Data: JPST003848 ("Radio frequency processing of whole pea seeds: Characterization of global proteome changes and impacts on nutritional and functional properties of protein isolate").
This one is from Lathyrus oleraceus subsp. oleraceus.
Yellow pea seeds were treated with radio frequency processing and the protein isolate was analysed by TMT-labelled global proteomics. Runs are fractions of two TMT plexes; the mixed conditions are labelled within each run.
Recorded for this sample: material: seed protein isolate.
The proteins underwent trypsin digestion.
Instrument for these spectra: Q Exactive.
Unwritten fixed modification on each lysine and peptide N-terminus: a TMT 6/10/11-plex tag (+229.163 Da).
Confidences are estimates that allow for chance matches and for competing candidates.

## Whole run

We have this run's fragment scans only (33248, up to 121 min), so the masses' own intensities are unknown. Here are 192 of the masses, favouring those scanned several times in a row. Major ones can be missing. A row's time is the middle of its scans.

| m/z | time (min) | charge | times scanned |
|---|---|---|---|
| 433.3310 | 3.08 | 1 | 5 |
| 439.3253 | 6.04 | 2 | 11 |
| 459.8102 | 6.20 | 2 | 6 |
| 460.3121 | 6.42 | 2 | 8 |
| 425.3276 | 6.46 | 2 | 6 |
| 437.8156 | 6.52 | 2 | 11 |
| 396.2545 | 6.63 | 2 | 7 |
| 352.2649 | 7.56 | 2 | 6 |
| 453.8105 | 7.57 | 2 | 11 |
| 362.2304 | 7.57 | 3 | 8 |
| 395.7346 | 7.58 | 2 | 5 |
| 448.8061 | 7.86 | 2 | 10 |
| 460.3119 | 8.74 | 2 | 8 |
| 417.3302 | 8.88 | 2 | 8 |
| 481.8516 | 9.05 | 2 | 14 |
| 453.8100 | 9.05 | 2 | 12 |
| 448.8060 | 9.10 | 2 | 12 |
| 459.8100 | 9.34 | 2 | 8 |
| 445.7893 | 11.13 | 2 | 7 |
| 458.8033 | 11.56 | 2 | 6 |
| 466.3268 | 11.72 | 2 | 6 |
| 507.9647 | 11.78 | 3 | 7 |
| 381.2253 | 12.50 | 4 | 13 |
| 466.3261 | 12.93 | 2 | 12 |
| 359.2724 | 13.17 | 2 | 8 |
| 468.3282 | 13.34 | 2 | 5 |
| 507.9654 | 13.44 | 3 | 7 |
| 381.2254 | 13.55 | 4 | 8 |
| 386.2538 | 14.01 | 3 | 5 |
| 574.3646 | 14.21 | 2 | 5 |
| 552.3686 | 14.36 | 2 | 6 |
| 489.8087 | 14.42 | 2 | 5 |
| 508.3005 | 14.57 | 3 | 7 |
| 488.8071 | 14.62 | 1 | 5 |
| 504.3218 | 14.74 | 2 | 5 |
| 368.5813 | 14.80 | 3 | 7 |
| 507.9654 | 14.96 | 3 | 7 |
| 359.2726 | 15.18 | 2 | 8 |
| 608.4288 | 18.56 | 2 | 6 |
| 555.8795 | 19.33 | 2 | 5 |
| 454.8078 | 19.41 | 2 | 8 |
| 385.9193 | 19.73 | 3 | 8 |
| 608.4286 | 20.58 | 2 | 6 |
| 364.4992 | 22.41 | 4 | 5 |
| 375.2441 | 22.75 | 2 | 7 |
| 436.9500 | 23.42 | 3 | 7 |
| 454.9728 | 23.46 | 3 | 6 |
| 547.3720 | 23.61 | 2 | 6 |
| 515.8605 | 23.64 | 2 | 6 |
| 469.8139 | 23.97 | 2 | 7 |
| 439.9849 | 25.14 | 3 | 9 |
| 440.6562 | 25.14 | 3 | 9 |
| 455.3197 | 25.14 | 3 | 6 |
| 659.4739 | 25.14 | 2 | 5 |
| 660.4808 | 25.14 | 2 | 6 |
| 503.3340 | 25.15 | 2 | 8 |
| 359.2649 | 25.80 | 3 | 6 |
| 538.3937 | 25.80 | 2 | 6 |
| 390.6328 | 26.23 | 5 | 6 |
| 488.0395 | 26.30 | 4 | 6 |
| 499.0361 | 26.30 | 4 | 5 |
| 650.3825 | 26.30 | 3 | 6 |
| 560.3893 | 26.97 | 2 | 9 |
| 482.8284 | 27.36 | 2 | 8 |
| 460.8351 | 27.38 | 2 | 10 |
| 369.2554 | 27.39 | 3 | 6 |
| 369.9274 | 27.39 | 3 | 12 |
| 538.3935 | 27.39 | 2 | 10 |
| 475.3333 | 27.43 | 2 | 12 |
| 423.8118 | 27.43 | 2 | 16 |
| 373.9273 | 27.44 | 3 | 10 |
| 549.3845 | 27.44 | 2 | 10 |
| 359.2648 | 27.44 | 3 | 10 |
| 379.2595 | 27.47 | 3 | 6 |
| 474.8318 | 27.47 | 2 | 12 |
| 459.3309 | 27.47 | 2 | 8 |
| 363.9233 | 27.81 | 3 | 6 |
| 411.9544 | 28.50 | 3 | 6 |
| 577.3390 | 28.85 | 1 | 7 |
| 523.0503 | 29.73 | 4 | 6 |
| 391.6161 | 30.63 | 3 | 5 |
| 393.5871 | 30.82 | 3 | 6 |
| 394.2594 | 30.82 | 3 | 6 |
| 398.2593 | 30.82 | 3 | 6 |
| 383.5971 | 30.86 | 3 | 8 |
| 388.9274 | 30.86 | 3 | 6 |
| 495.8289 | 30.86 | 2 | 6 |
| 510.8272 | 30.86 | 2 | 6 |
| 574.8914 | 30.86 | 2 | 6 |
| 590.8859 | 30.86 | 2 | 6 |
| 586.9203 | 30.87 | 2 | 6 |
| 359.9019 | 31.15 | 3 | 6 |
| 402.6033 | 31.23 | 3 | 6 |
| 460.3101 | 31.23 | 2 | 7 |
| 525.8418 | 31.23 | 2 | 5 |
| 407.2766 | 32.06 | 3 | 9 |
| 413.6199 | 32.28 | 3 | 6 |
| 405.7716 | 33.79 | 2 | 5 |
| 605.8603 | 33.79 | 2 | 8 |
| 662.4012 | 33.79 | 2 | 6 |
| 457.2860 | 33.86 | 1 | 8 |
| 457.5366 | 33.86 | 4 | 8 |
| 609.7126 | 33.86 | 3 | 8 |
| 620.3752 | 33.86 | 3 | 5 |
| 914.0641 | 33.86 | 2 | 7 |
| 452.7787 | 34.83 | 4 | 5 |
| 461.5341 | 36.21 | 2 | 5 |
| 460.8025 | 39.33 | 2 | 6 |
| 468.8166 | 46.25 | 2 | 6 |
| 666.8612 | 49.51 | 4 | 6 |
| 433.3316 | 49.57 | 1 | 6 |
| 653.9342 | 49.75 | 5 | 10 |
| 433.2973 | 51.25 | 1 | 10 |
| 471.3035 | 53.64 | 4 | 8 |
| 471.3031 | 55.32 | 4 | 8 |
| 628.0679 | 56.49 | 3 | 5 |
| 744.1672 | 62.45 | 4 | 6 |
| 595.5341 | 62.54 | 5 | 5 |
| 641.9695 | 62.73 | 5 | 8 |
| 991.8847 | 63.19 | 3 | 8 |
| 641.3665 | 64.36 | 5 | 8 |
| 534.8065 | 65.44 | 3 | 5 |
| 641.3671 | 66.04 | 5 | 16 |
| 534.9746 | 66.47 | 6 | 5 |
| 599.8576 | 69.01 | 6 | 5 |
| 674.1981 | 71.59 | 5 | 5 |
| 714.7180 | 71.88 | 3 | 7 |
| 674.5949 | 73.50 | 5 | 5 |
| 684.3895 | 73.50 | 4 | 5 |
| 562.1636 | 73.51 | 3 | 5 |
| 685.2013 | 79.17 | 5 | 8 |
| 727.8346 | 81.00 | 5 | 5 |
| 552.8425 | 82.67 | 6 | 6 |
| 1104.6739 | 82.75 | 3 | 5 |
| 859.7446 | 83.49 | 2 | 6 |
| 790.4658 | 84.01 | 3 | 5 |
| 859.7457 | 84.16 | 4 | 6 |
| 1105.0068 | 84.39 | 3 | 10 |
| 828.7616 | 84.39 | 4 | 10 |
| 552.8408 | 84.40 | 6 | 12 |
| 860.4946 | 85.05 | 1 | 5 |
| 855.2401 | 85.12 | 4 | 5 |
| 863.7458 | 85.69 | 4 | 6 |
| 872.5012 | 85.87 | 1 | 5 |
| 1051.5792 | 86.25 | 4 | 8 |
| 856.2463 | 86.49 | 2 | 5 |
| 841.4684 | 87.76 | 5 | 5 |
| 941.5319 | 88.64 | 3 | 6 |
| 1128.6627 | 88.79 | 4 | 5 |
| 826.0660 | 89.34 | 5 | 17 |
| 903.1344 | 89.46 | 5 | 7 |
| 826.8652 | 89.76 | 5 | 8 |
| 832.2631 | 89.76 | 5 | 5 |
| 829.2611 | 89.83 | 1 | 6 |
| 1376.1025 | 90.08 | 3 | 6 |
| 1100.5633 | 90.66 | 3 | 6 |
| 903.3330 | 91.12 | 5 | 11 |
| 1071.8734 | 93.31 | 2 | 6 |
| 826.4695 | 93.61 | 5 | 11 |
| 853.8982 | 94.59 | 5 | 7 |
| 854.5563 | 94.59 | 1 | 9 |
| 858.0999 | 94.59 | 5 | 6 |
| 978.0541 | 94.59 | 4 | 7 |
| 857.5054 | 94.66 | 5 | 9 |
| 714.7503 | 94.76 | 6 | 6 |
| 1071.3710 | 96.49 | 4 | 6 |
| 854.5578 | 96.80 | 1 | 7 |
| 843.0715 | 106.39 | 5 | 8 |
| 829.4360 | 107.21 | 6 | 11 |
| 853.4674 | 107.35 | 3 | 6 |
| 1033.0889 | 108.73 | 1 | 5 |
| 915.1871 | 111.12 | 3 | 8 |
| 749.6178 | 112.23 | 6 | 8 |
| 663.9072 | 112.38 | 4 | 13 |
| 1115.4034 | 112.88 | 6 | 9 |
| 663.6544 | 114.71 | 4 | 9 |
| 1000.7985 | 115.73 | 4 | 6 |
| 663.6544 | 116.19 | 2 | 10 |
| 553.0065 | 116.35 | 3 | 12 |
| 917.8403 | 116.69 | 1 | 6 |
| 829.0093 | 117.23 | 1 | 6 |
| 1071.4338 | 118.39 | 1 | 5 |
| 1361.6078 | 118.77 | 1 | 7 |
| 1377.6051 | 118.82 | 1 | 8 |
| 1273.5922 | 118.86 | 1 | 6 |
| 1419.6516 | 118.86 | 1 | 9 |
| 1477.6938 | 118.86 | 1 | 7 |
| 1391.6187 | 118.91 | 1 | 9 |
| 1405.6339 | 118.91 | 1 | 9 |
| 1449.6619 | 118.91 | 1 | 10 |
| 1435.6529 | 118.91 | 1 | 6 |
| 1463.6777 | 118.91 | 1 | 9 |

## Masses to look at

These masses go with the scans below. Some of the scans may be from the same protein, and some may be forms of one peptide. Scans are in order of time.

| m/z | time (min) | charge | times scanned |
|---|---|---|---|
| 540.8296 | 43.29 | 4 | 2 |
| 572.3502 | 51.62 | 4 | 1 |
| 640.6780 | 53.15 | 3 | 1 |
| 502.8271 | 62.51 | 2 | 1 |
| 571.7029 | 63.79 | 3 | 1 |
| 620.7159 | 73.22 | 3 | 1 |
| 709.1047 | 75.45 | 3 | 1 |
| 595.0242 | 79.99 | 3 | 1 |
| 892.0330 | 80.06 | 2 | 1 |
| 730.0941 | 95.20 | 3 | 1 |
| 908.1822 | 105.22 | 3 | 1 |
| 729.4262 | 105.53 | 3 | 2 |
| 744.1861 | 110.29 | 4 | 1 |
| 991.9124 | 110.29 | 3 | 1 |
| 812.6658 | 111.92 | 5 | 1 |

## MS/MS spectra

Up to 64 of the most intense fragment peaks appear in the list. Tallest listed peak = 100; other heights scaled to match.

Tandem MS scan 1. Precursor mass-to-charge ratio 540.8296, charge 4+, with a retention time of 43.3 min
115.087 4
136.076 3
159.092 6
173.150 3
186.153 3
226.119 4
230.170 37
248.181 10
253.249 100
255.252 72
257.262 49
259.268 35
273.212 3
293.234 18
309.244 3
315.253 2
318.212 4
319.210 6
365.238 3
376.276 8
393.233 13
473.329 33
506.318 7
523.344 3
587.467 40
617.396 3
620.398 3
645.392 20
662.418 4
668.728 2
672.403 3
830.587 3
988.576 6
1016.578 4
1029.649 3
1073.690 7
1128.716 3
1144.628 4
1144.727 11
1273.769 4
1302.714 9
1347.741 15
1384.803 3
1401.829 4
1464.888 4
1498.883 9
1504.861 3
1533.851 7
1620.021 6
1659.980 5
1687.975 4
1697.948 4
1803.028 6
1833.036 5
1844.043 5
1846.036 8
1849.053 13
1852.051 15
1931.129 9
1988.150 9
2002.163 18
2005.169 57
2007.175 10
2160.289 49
Call: YLRPQEAGWKPK (99%)
Marked peaks: parent = 2160.289; tag ion = 230.170; y(2) = 473.329; b(3)-NH3 = 645.392; b(1) = 393.233; y(6) = 1144.727; y(9) = 1498.883; y(1) = 376.276; y(5) = 1073.690; b(2) = 506.318; a(6) = 988.576; imm. W = 159.092; a(10) = 1659.980; b(6) = 1016.578; y(7) = 1273.769; b(3) = 662.418; y(8) = 1401.829; b(10) = 1687.975; b(8) = 1144.628; a(1) = 365.238; y(8)-NH3 = 1384.803; y(3) = 830.587; imm. Y = 136.076

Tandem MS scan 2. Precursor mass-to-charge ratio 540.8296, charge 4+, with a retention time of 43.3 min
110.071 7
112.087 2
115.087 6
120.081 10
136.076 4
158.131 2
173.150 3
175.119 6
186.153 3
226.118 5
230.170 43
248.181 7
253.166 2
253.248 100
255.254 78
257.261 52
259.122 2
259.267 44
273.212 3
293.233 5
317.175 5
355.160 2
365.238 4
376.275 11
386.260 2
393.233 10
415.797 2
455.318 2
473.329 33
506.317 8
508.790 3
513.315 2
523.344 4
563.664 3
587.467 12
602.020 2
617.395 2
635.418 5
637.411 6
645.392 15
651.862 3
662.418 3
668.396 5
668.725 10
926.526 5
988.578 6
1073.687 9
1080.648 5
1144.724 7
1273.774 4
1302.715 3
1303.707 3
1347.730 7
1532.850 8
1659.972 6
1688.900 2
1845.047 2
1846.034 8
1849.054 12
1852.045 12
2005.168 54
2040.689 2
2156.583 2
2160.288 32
The same precursor as scan 1 and at about the same time. The peaks in common include that scan's b(1), b(2), b(3), y(1), y(2), y(5), y(6) and y(7).
Call: YLRPQEAGWKPK (99%)
Marked peaks: tag ion = 230.170; y(2) = 473.329; parent = 2160.288; b(3)-NH3 = 645.392; y(1) = 376.275; b(1) = 393.233; y(5) = 1073.687; b(2) = 506.317; y(6) = 1144.724; parent^2 = 1080.648; a(1) = 365.238; y(7) = 1273.774; imm. Y = 136.076; b(3) = 662.418; b(6)^2 = 508.790; imm. R-NH3 = 112.087; y(3)^2 = 415.797; y(2)-H2O = 455.318

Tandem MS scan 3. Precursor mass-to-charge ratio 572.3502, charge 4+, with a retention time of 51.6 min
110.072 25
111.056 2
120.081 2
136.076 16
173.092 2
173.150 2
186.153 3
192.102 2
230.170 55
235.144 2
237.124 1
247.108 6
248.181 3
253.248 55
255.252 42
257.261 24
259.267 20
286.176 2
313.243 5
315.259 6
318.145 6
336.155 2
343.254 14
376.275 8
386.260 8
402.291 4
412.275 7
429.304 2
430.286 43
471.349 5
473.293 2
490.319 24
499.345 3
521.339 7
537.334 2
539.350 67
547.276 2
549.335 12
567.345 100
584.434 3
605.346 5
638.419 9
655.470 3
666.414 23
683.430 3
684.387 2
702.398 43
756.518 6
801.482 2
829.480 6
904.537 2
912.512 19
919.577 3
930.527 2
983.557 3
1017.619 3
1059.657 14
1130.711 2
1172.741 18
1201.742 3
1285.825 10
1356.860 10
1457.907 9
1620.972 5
Call: LSHVYTAILKPDNK (99%)
Marked peaks: b(3) = 567.345; a(3) = 539.350; tag ion = 230.170; b(2) = 430.286; y(4) = 702.398; imm. H = 110.072; y(2) = 490.319; b(4) = 666.414; b(6)-H2O = 912.512; y(6) = 1172.741; imm. Y = 136.076; y(5) = 1059.657; b(1) = 343.254; b(3)-H2O = 549.335; y(8) = 1356.860; y(7) = 1285.825; a(4) = 638.419; y(9) = 1457.907; y(1) = 376.275; b(2)-H2O = 412.275; a(1) = 315.259; b(5) = 829.480; int(YTA-H2O) = 318.145; y(10) = 1620.972; int(LK) = 471.349; y(3) = 605.346; a(2) = 402.291; int(AILK) = 655.470; b(7)-H2O = 983.557; int(ILK) = 584.434; int(LKPD) = 683.430; int(TAI) = 286.176; int(YTA) = 336.155; int(TA) = 173.092; b(6) = 930.527; y(2)-NH3 = 473.293; y(4)-H2O = 684.387; a(5) = 801.482

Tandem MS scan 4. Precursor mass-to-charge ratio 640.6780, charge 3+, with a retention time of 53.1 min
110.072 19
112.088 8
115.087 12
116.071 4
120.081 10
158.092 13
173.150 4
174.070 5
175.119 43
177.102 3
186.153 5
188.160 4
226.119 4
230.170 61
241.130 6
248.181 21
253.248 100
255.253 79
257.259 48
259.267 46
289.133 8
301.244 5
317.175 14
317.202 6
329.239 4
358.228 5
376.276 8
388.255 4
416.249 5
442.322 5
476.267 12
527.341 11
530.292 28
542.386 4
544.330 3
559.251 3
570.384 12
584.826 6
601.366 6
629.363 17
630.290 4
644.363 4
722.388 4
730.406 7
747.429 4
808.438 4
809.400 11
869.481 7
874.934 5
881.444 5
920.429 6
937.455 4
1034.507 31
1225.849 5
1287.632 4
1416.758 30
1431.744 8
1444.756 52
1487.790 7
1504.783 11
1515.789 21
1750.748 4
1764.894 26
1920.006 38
Call: WNVTRPQGFEAVMR (99%)
Marked peaks: tag ion = 230.170; b(10) = 1444.756; y(1) = 175.119; parent = 1920.006; y(9) = 1034.507; a(10) = 1416.758; b(2) = 530.292; b(11) = 1515.789; b(3) = 629.363; y(1)-NH3 = 158.092; y(4) = 476.267; y(13) = 1504.783; y(7) = 809.400; imm. F = 120.081; imm. R-NH3 = 112.088; y(2)-NH3 = 289.133; b(5)-NH3 = 869.481; a(11) = 1487.790; b(4) = 730.406; a(3) = 601.366; b(8)^2 = 584.826; y(8)-NH3 = 920.429; b(1) = 416.249; a(1) = 388.255; y(8) = 937.455; int(PQGFEA) = 630.290; int(PQGFE) = 559.251

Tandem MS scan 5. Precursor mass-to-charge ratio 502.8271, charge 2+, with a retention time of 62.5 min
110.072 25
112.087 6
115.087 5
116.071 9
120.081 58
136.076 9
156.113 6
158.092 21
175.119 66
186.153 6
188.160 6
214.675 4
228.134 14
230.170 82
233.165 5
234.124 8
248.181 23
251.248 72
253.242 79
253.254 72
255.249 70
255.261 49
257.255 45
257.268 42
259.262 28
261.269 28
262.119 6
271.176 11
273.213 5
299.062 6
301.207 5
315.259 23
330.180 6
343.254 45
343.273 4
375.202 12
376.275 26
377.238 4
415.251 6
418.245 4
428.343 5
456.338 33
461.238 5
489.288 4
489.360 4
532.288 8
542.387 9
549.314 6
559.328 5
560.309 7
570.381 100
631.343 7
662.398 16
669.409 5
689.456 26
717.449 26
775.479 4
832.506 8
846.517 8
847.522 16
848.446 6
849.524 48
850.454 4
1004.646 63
Call: LIGFGLR (35%); else other (65%)
Marked peaks: tag ion = 230.170; y(1) = 175.119; parent = 1004.646; imm. F = 120.081; b(1) = 343.254; b(2) = 456.338; a(5) = 689.456; b(5) = 717.449; a(1) = 315.259; y(1)-NH3 = 158.092; y(6) = 662.398; int(IGFG) = 375.202; y(2)-NH3 = 271.176; y(5)-NH3 = 532.288; y(5) = 549.314; int(GFG) = 262.119; imm. R-NH3 = 112.087; a(2) = 428.343

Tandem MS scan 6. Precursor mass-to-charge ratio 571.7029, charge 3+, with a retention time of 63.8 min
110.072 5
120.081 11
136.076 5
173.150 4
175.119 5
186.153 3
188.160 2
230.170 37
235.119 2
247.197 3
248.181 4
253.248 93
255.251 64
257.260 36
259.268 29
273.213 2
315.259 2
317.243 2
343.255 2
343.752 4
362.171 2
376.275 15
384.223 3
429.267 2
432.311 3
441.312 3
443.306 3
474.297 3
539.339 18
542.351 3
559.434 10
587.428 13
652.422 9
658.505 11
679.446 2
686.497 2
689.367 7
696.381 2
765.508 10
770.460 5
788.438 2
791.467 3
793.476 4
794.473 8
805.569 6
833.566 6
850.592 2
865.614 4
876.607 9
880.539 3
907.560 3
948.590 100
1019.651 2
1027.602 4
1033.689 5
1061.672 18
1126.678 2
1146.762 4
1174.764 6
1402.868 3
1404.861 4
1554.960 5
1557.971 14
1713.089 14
Call: KVFDLLYK (99%)
Marked peaks: b(4) = 948.590; tag ion = 230.170; b(5) = 1061.672; y(2) = 539.339; y(1) = 376.275; parent = 1713.089; b(1) = 587.428; a(2) = 658.505; imm. F = 120.081; a(1) = 559.434; y(4) = 765.508; y(3) = 652.422; a(3) = 805.569; b(6) = 1174.764; b(3) = 833.566; imm. Y = 136.076; y(6) = 1027.602; b(2)^2 = 343.752; a(6) = 1146.762; y(5) = 880.539; y(7) = 1126.678; b(2) = 686.497; int(VFD) = 362.171

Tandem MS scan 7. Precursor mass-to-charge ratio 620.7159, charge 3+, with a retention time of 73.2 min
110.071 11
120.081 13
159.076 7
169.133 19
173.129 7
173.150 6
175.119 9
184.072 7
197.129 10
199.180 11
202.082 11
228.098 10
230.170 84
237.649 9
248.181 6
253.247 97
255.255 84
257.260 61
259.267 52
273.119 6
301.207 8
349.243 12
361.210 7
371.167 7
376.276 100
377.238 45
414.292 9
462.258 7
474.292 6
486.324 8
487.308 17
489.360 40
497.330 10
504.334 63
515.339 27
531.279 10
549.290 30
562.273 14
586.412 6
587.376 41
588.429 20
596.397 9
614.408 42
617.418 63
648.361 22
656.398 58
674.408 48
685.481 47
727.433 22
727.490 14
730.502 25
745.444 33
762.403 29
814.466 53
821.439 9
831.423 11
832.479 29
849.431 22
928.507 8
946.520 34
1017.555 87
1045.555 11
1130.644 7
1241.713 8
Call: FPLSASNALIIQK (99%)
Marked peaks: y(1) = 376.276; b(8) = 1017.555; tag ion = 230.170; y(3) = 617.418; y(2) = 504.334; b(4)-H2O = 656.398; b(6)-H2O = 814.466; b(4) = 674.408; b(1) = 377.238; b(3) = 587.376; b(7) = 946.520; b(5) = 745.444; b(6) = 832.479; y(4) = 730.502; b(5)-H2O = 727.433; y(2)-NH3 = 487.308; imm. F = 120.081; a(1) = 349.243; int(SN) = 202.082; y(2)-H2O = 486.324; b(7)-H2O = 928.507; int(SA) = 159.076; b(9) = 1130.644; int(SN-H2O) = 184.072; int(ASN) = 273.119; b(2) = 474.292

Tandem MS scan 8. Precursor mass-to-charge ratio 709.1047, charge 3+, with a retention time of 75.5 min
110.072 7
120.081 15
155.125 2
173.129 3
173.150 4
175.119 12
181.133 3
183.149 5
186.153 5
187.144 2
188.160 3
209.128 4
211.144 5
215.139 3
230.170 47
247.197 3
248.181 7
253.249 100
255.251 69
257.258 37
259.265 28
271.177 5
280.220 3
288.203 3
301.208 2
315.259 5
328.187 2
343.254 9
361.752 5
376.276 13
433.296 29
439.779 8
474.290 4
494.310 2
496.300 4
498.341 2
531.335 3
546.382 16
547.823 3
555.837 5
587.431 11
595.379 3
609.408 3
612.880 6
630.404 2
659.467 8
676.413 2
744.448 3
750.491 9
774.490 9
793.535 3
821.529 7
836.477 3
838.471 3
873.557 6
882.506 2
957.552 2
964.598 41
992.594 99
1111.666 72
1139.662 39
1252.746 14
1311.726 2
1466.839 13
Call: KYAGNFIVDLLGK (99%)
Marked peaks: b(5) = 992.594; a(6) = 1111.666; tag ion = 230.170; a(5) = 964.598; b(6) = 1139.662; y(2) = 433.296; y(3) = 546.382; imm. F = 120.081; b(7) = 1252.746; b(9) = 1466.839; y(1) = 376.276; b(1) = 587.431; y(5) = 774.490; b(2) = 750.491; y(4) = 659.467; b(4)^2 = 439.779; b(3) = 821.529; y(6) = 873.557; a(3) = 793.535; b(8)^2 = 676.413; int(IVD) = 328.187

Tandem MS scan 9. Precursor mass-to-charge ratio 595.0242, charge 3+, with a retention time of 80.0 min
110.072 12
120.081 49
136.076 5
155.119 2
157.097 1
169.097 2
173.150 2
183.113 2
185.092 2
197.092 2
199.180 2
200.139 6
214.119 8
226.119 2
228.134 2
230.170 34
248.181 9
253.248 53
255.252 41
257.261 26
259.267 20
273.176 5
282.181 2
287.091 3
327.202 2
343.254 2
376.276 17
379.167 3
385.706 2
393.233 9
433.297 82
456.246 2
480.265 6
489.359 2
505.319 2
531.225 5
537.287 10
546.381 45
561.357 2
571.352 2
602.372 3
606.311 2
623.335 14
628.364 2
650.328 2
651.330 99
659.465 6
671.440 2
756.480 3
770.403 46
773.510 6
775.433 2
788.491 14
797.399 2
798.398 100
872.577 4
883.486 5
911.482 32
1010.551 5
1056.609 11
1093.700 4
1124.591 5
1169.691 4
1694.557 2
Call: YSGNFIVNLLGK (99%)
Marked peaks: b(5) = 798.398; b(4) = 651.330; y(2) = 433.297; imm. F = 120.081; a(5) = 770.403; y(3) = 546.381; tag ion = 230.170; b(6) = 911.482; y(1) = 376.276; a(4) = 623.335; b(3) = 537.287; b(1) = 393.233; int(VN) = 214.119; y(4) = 659.465; int(NL-CO) = 200.139; y(5) = 773.510; b(2) = 480.265; b(7) = 1010.551; a(6) = 883.486; b(8) = 1124.591; imm. Y = 136.076; y(6) = 872.577; y(5)-NH3 = 756.480; int(IVN) = 327.202; int(NL) = 228.134

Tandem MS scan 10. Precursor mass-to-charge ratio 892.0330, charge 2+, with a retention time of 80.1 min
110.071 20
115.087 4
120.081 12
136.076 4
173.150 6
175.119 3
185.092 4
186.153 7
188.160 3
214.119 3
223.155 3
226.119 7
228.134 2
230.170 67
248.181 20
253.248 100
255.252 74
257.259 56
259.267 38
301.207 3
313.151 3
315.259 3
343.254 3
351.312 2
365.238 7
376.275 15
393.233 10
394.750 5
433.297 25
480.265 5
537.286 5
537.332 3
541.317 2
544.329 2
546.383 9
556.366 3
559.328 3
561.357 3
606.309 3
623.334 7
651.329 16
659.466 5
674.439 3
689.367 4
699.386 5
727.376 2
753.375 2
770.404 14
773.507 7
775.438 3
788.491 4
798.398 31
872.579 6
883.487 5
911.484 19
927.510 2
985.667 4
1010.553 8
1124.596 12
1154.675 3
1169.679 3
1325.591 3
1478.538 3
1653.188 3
The same neutral mass as scan 9, at another charge and at about the same time. The peaks in common include that scan's b(7), b(8), y(1), y(2), y(3), y(4), y(5) and y(6).
Call: YSGNFIVNLLGK (99%)
Marked peaks: tag ion = 230.170; b(5) = 798.398; y(2) = 433.297; b(6) = 911.484; b(4) = 651.329; y(1) = 376.275; a(5) = 770.404; imm. F = 120.081; b(8) = 1124.596; b(1) = 393.233; y(3) = 546.383; b(7) = 1010.553; a(4) = 623.334; y(5) = 773.507; a(1) = 365.238; y(6) = 872.579; y(4) = 659.466; b(3) = 537.286; b(2) = 480.265; a(6) = 883.487; y(7) = 985.667; imm. Y = 136.076

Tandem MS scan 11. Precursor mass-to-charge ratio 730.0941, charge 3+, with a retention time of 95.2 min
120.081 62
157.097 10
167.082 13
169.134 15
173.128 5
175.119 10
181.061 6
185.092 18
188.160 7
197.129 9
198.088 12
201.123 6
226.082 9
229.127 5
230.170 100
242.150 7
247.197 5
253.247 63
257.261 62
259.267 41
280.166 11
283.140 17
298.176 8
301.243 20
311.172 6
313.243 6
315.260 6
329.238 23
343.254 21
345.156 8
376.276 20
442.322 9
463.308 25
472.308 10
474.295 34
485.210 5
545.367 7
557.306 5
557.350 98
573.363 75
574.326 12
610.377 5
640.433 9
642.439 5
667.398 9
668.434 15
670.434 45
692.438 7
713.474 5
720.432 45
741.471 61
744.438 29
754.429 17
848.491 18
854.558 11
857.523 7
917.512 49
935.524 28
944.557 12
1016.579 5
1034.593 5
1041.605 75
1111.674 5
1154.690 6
Call: LMVFQSVLPSIGIGALSAR (99%)
Marked peaks: tag ion = 230.170; b(3) = 573.363; y(11) = 1041.605; imm. F = 120.081; b(6)-H2O = 917.512; b(4) = 720.432; b(2) = 474.295; y(8) = 744.438; b(6) = 935.524; b(1) = 343.254; b(5) = 848.491; y(6) = 574.326; y(10) = 944.557; int(LPS-H2O) = 280.166; y(1) = 175.119; int(LPS) = 298.176; a(4) = 692.438; int(IGA) = 242.150; y(9) = 857.523; a(3) = 545.367; a(1) = 315.260; y(12) = 1154.690; b(7)-H2O = 1016.579; y(2)-NH3 = 229.127; b(7) = 1034.593; y(6)-NH3 = 557.306

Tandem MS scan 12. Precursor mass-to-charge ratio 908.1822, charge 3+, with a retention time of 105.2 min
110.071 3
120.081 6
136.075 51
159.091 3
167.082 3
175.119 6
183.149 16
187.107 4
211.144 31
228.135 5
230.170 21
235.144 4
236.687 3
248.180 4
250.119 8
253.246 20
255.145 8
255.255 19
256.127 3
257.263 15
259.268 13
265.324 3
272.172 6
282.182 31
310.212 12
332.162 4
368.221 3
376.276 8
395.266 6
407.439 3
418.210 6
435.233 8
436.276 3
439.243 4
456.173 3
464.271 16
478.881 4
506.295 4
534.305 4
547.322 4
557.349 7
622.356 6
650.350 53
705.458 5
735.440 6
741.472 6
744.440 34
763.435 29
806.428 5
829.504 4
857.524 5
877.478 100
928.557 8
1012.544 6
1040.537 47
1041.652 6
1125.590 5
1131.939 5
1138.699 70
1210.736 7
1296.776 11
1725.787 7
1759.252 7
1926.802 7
Call: SFWINYVSSLSAPLAIPLVYPR (99%)
Marked peaks: b(5) = 877.478; y(10) = 1138.699; b(3) = 650.350; imm. Y = 136.075; b(6) = 1040.537; y(6) = 744.440; int(PL) = 211.144; int(APL) = 282.182; b(4) = 763.435; tag ion = 230.170; int(PL-CO) = 183.149; b(2) = 464.271; int(PLV) = 310.212; y(12) = 1296.776; y(2)-NH3 = 255.145; y(3) = 435.233; y(8) = 928.557; y(2) = 272.172; a(3) = 622.356; int(PLAI) = 395.266; a(6) = 1012.544; y(9) = 1041.652; a(4) = 735.440; y(1) = 175.119; y(3)-NH3 = 418.210; imm. F = 120.081; int(IN) = 228.135; y(7) = 857.524; y(4) = 534.305; int(VS) = 187.107; a(2) = 436.276; imm. W = 159.091

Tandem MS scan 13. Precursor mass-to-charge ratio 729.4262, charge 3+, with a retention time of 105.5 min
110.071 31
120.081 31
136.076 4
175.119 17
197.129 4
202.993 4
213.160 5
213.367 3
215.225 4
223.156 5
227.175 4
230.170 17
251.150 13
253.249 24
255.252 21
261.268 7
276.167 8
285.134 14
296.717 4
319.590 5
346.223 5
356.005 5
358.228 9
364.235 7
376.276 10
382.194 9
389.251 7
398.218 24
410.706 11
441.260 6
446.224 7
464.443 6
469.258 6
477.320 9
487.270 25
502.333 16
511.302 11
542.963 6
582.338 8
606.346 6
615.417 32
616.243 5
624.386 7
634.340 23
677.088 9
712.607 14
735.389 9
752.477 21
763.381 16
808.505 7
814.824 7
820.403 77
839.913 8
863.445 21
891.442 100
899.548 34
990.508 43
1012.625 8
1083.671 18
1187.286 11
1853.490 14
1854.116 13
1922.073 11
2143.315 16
Call: GAEFEGAVIALFHLLITR (99%)
Marked peaks: b(7) = 891.442; b(6) = 820.403; b(8) = 990.508; y(7) = 899.548; y(5) = 615.417; imm. F = 120.081; imm. H = 110.071; b(3) = 487.270; int(LFH) = 398.218; b(4) = 634.340; y(6) = 752.477; a(7) = 863.445; y(9) = 1083.671; y(1) = 175.119; tag ion = 230.170; b(5) = 763.381; y(4) = 502.333; int(FH) = 285.134; int(HL) = 251.150; int(LFHL) = 511.302; a(5) = 735.389; b(2) = 358.228; int(HLLI) = 477.320; y(2) = 276.167; y(8) = 1012.625; int(HLL) = 364.235; y(3) = 389.251; b(3)-H2O = 469.258; a(4) = 606.346; int(VI) = 213.160; int(HL-CO) = 223.156; int(LL) = 227.175

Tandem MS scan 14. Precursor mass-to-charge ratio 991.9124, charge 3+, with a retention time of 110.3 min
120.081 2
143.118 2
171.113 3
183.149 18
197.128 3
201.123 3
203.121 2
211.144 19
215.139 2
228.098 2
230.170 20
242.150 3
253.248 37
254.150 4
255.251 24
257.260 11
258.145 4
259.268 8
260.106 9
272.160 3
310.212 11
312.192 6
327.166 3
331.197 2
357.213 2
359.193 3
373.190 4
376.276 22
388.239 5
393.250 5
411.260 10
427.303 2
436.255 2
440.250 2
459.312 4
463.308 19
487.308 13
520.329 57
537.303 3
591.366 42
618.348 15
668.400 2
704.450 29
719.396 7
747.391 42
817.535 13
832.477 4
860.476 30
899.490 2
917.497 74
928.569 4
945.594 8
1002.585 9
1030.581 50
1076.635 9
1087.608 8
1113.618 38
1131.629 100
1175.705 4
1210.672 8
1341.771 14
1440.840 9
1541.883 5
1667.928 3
Call: GTVMELGITPIVTSGLVMQLLAGSK (99%)
Marked peaks: b(9) = 1131.629; b(7) = 917.497; y(3) = 520.329; b(8) = 1030.581; y(4) = 591.366; b(5) = 747.391; b(9)-H2O = 1113.618; b(6) = 860.476; y(5) = 704.450; y(1) = 376.276; tag ion = 230.170; int(PI) = 211.144; y(2) = 463.308; int(PI-CO) = 183.149; b(4) = 618.348; b(11) = 1341.771; y(6) = 817.535; b(3) = 487.308; int(PIV) = 310.212; int(TPIV) = 411.260; b(12) = 1440.840; int(MQ) = 260.106; y(8) = 1076.635; a(8) = 1002.585; b(10)-H2O = 1210.672; y(7) = 945.594; a(5) = 719.396; int(ITP) = 312.192; b(13) = 1541.883; b(2) = 388.239; a(6) = 832.477; int(MQL) = 373.190; y(9) = 1175.705; a(3) = 459.312; int(SGL) = 258.145; y(7)-NH3 = 928.569; int(GIT-H2O) = 254.150; b(15)-H2O = 1667.928; int(TV) = 201.123; int(IT-H2O) = 197.128; int(TSGL) = 359.193; int(LG) = 171.113; int(GIT) = 272.160; int(QL) = 242.150; int(IT) = 215.139; b(7)-H2O = 899.490; int(SGLV) = 357.213; int(LG-CO) = 143.118

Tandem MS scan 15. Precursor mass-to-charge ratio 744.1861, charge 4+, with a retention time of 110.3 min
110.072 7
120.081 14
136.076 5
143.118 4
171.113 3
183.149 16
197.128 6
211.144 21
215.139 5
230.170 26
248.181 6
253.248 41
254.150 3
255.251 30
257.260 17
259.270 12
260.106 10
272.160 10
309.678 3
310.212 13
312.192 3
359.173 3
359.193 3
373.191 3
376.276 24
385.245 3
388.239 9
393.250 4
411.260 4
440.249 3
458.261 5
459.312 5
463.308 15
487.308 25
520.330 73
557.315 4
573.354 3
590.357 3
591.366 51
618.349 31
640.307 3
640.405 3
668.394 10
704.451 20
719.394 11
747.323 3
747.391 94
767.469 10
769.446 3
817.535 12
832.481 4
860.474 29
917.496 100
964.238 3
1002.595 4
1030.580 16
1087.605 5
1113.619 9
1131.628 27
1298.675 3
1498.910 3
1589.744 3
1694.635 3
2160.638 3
Same neutral mass as scan 14, in a different charge state and at about the same time. Recurring here: that scan's b(8), b(9), y(1), y(2), y(3), y(4), y(5) and y(6).
Call: GTVMELGITPIVTSGLVMQLLAGSK (99%)
Marked peaks: b(7) = 917.496; b(5) = 747.391; y(3) = 520.330; y(4) = 591.366; b(4) = 618.349; b(6) = 860.474; b(9) = 1131.628; tag ion = 230.170; b(3) = 487.308; y(1) = 376.276; int(PI) = 211.144; y(5) = 704.451; b(8) = 1030.580; int(PI-CO) = 183.149; y(2) = 463.308; int(PIV) = 310.212; y(6) = 817.535; a(5) = 719.394; int(GIT) = 272.160; int(MQ) = 260.106; b(9)-H2O = 1113.619; b(2) = 388.239; int(IT-H2O) = 197.128; int(IT) = 215.139; a(3) = 459.312; int(LG-CO) = 143.118; int(TPIV) = 411.260; a(6) = 832.481; int(LG) = 171.113; int(MQL) = 373.191; int(GIT-H2O) = 254.150; int(TSGL) = 359.193; int(LGIT) = 385.245; int(VMQ) = 359.173; a(4) = 590.357; y(4)-H2O = 573.354; int(ITP) = 312.192

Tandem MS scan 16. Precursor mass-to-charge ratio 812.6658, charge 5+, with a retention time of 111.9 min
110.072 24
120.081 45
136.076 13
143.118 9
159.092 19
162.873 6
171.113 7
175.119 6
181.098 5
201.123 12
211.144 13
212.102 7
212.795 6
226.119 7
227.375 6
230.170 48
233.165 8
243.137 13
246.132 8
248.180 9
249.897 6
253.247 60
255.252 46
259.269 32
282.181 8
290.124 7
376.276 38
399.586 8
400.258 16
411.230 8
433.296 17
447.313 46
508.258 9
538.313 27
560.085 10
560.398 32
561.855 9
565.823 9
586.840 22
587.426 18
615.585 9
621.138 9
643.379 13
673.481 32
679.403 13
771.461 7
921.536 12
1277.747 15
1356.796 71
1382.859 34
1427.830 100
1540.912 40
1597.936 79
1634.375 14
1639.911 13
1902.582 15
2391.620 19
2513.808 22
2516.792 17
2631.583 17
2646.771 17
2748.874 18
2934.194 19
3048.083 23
Call: KPDFEPIAAIGIEIWTMQDGILFDNILIAK (90%)
Marked peaks: b(9) = 1427.830; b(11) = 1597.936; b(8) = 1356.796; tag ion = 230.170; y(2) = 447.313; imm. F = 120.081; b(10) = 1540.912; y(1) = 376.276; y(3) = 560.398; y(4) = 673.481; b(5)^2 = 538.313; b(6)^2 = 586.840; imm. W = 159.092; b(1) = 587.426; b(3)^2 = 400.258; b(7)^2 = 643.379; int(PI) = 211.144; int(IG-CO) = 143.118; int(PIA) = 282.181; int(IG) = 171.113

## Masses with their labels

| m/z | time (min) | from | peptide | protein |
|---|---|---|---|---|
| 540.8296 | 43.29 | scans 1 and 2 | YLRPQEAGWKPK | Calnexin homolog (A0A9D4ZT44) |
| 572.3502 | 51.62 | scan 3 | LSHVYTAILKPDNK | Calnexin homolog (A0A9D4ZT44) |
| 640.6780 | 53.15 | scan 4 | WNVTRPQGFEAVMR | Protein transport protein Sec24-like At4g32640 (A0A9D4WF72) |
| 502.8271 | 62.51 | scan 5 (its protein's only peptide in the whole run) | LIGFGLR (only a guess) | Non-structural maintenance of chromosomes element 4 (A0A9D5AIC8), if the peptide is right (rests on one peptide) |
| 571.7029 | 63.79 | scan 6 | KVFDLLYK | Calnexin homolog (A0A9D4ZT44) |
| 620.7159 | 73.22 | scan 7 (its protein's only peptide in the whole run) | FPLSASNALIIQK | Macro domain-containing protein (A0A9D5A3R5) (rests on one peptide) |
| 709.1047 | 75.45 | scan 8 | KYAGNFIVDLLGK | Protein transport protein Sec61 subunit alpha (A0A9D4XHE8) |
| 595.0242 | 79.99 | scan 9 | YSGNFIVNLLGK | a variant or close relative of Protein transport protein Sec61 subunit alpha (A0A9D4XHE8) |
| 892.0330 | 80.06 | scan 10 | YSGNFIVNLLGK | a variant or close relative of Protein transport protein Sec61 subunit alpha (A0A9D4XHE8) |
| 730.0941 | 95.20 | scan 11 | LMVFQSVLPSIGIGALSAR | Protein transport protein Sec24-like At4g32640 (A0A9D4WF72) |
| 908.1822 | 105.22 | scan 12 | SFWINYVSSLSAPLAIPLVYPR | Protein transport protein Sec24-like At4g32640 (A0A9D4WF72) |
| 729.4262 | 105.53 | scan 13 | GAEFEGAVIALFHLLITR | Protein transport protein Sec61 subunit alpha (A0A9D4XHE8) |
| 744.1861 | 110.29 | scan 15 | GTVMELGITPIVTSGLVMQLLAGSK | Protein transport protein Sec61 subunit alpha (A0A9D4XHE8) |
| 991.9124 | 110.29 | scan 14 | GTVMELGITPIVTSGLVMQLLAGSK | Protein transport protein Sec61 subunit alpha (A0A9D4XHE8) |
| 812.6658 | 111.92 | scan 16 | KPDFEPIAAIGIEIWTMQDGILFDNILIAK | Calnexin homolog (A0A9D4ZT44) |

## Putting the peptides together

- Scans 1, 2, 3, 6 and 16: 4 peptides of Calnexin homolog (KIW84_071049, A0A9D4ZT44). These scans cover residues 121-132, 185-198, 365-394 and 436-443 of its 539 residues.
- Scans 4, 11 and 12: 3 peptides of Protein transport protein Sec24-like At4g32640 (KIW84_066222, A0A9D4WF72). These scans cover residues 626-644, 731-744 and 917-938 of its 1084 residues.
- Scans 8, 9, 10, 13, 14 and 15: 4 peptides of Protein transport protein Sec61 subunit alpha (KIW84_044095, A0A9D4XHE8) or of its close relatives.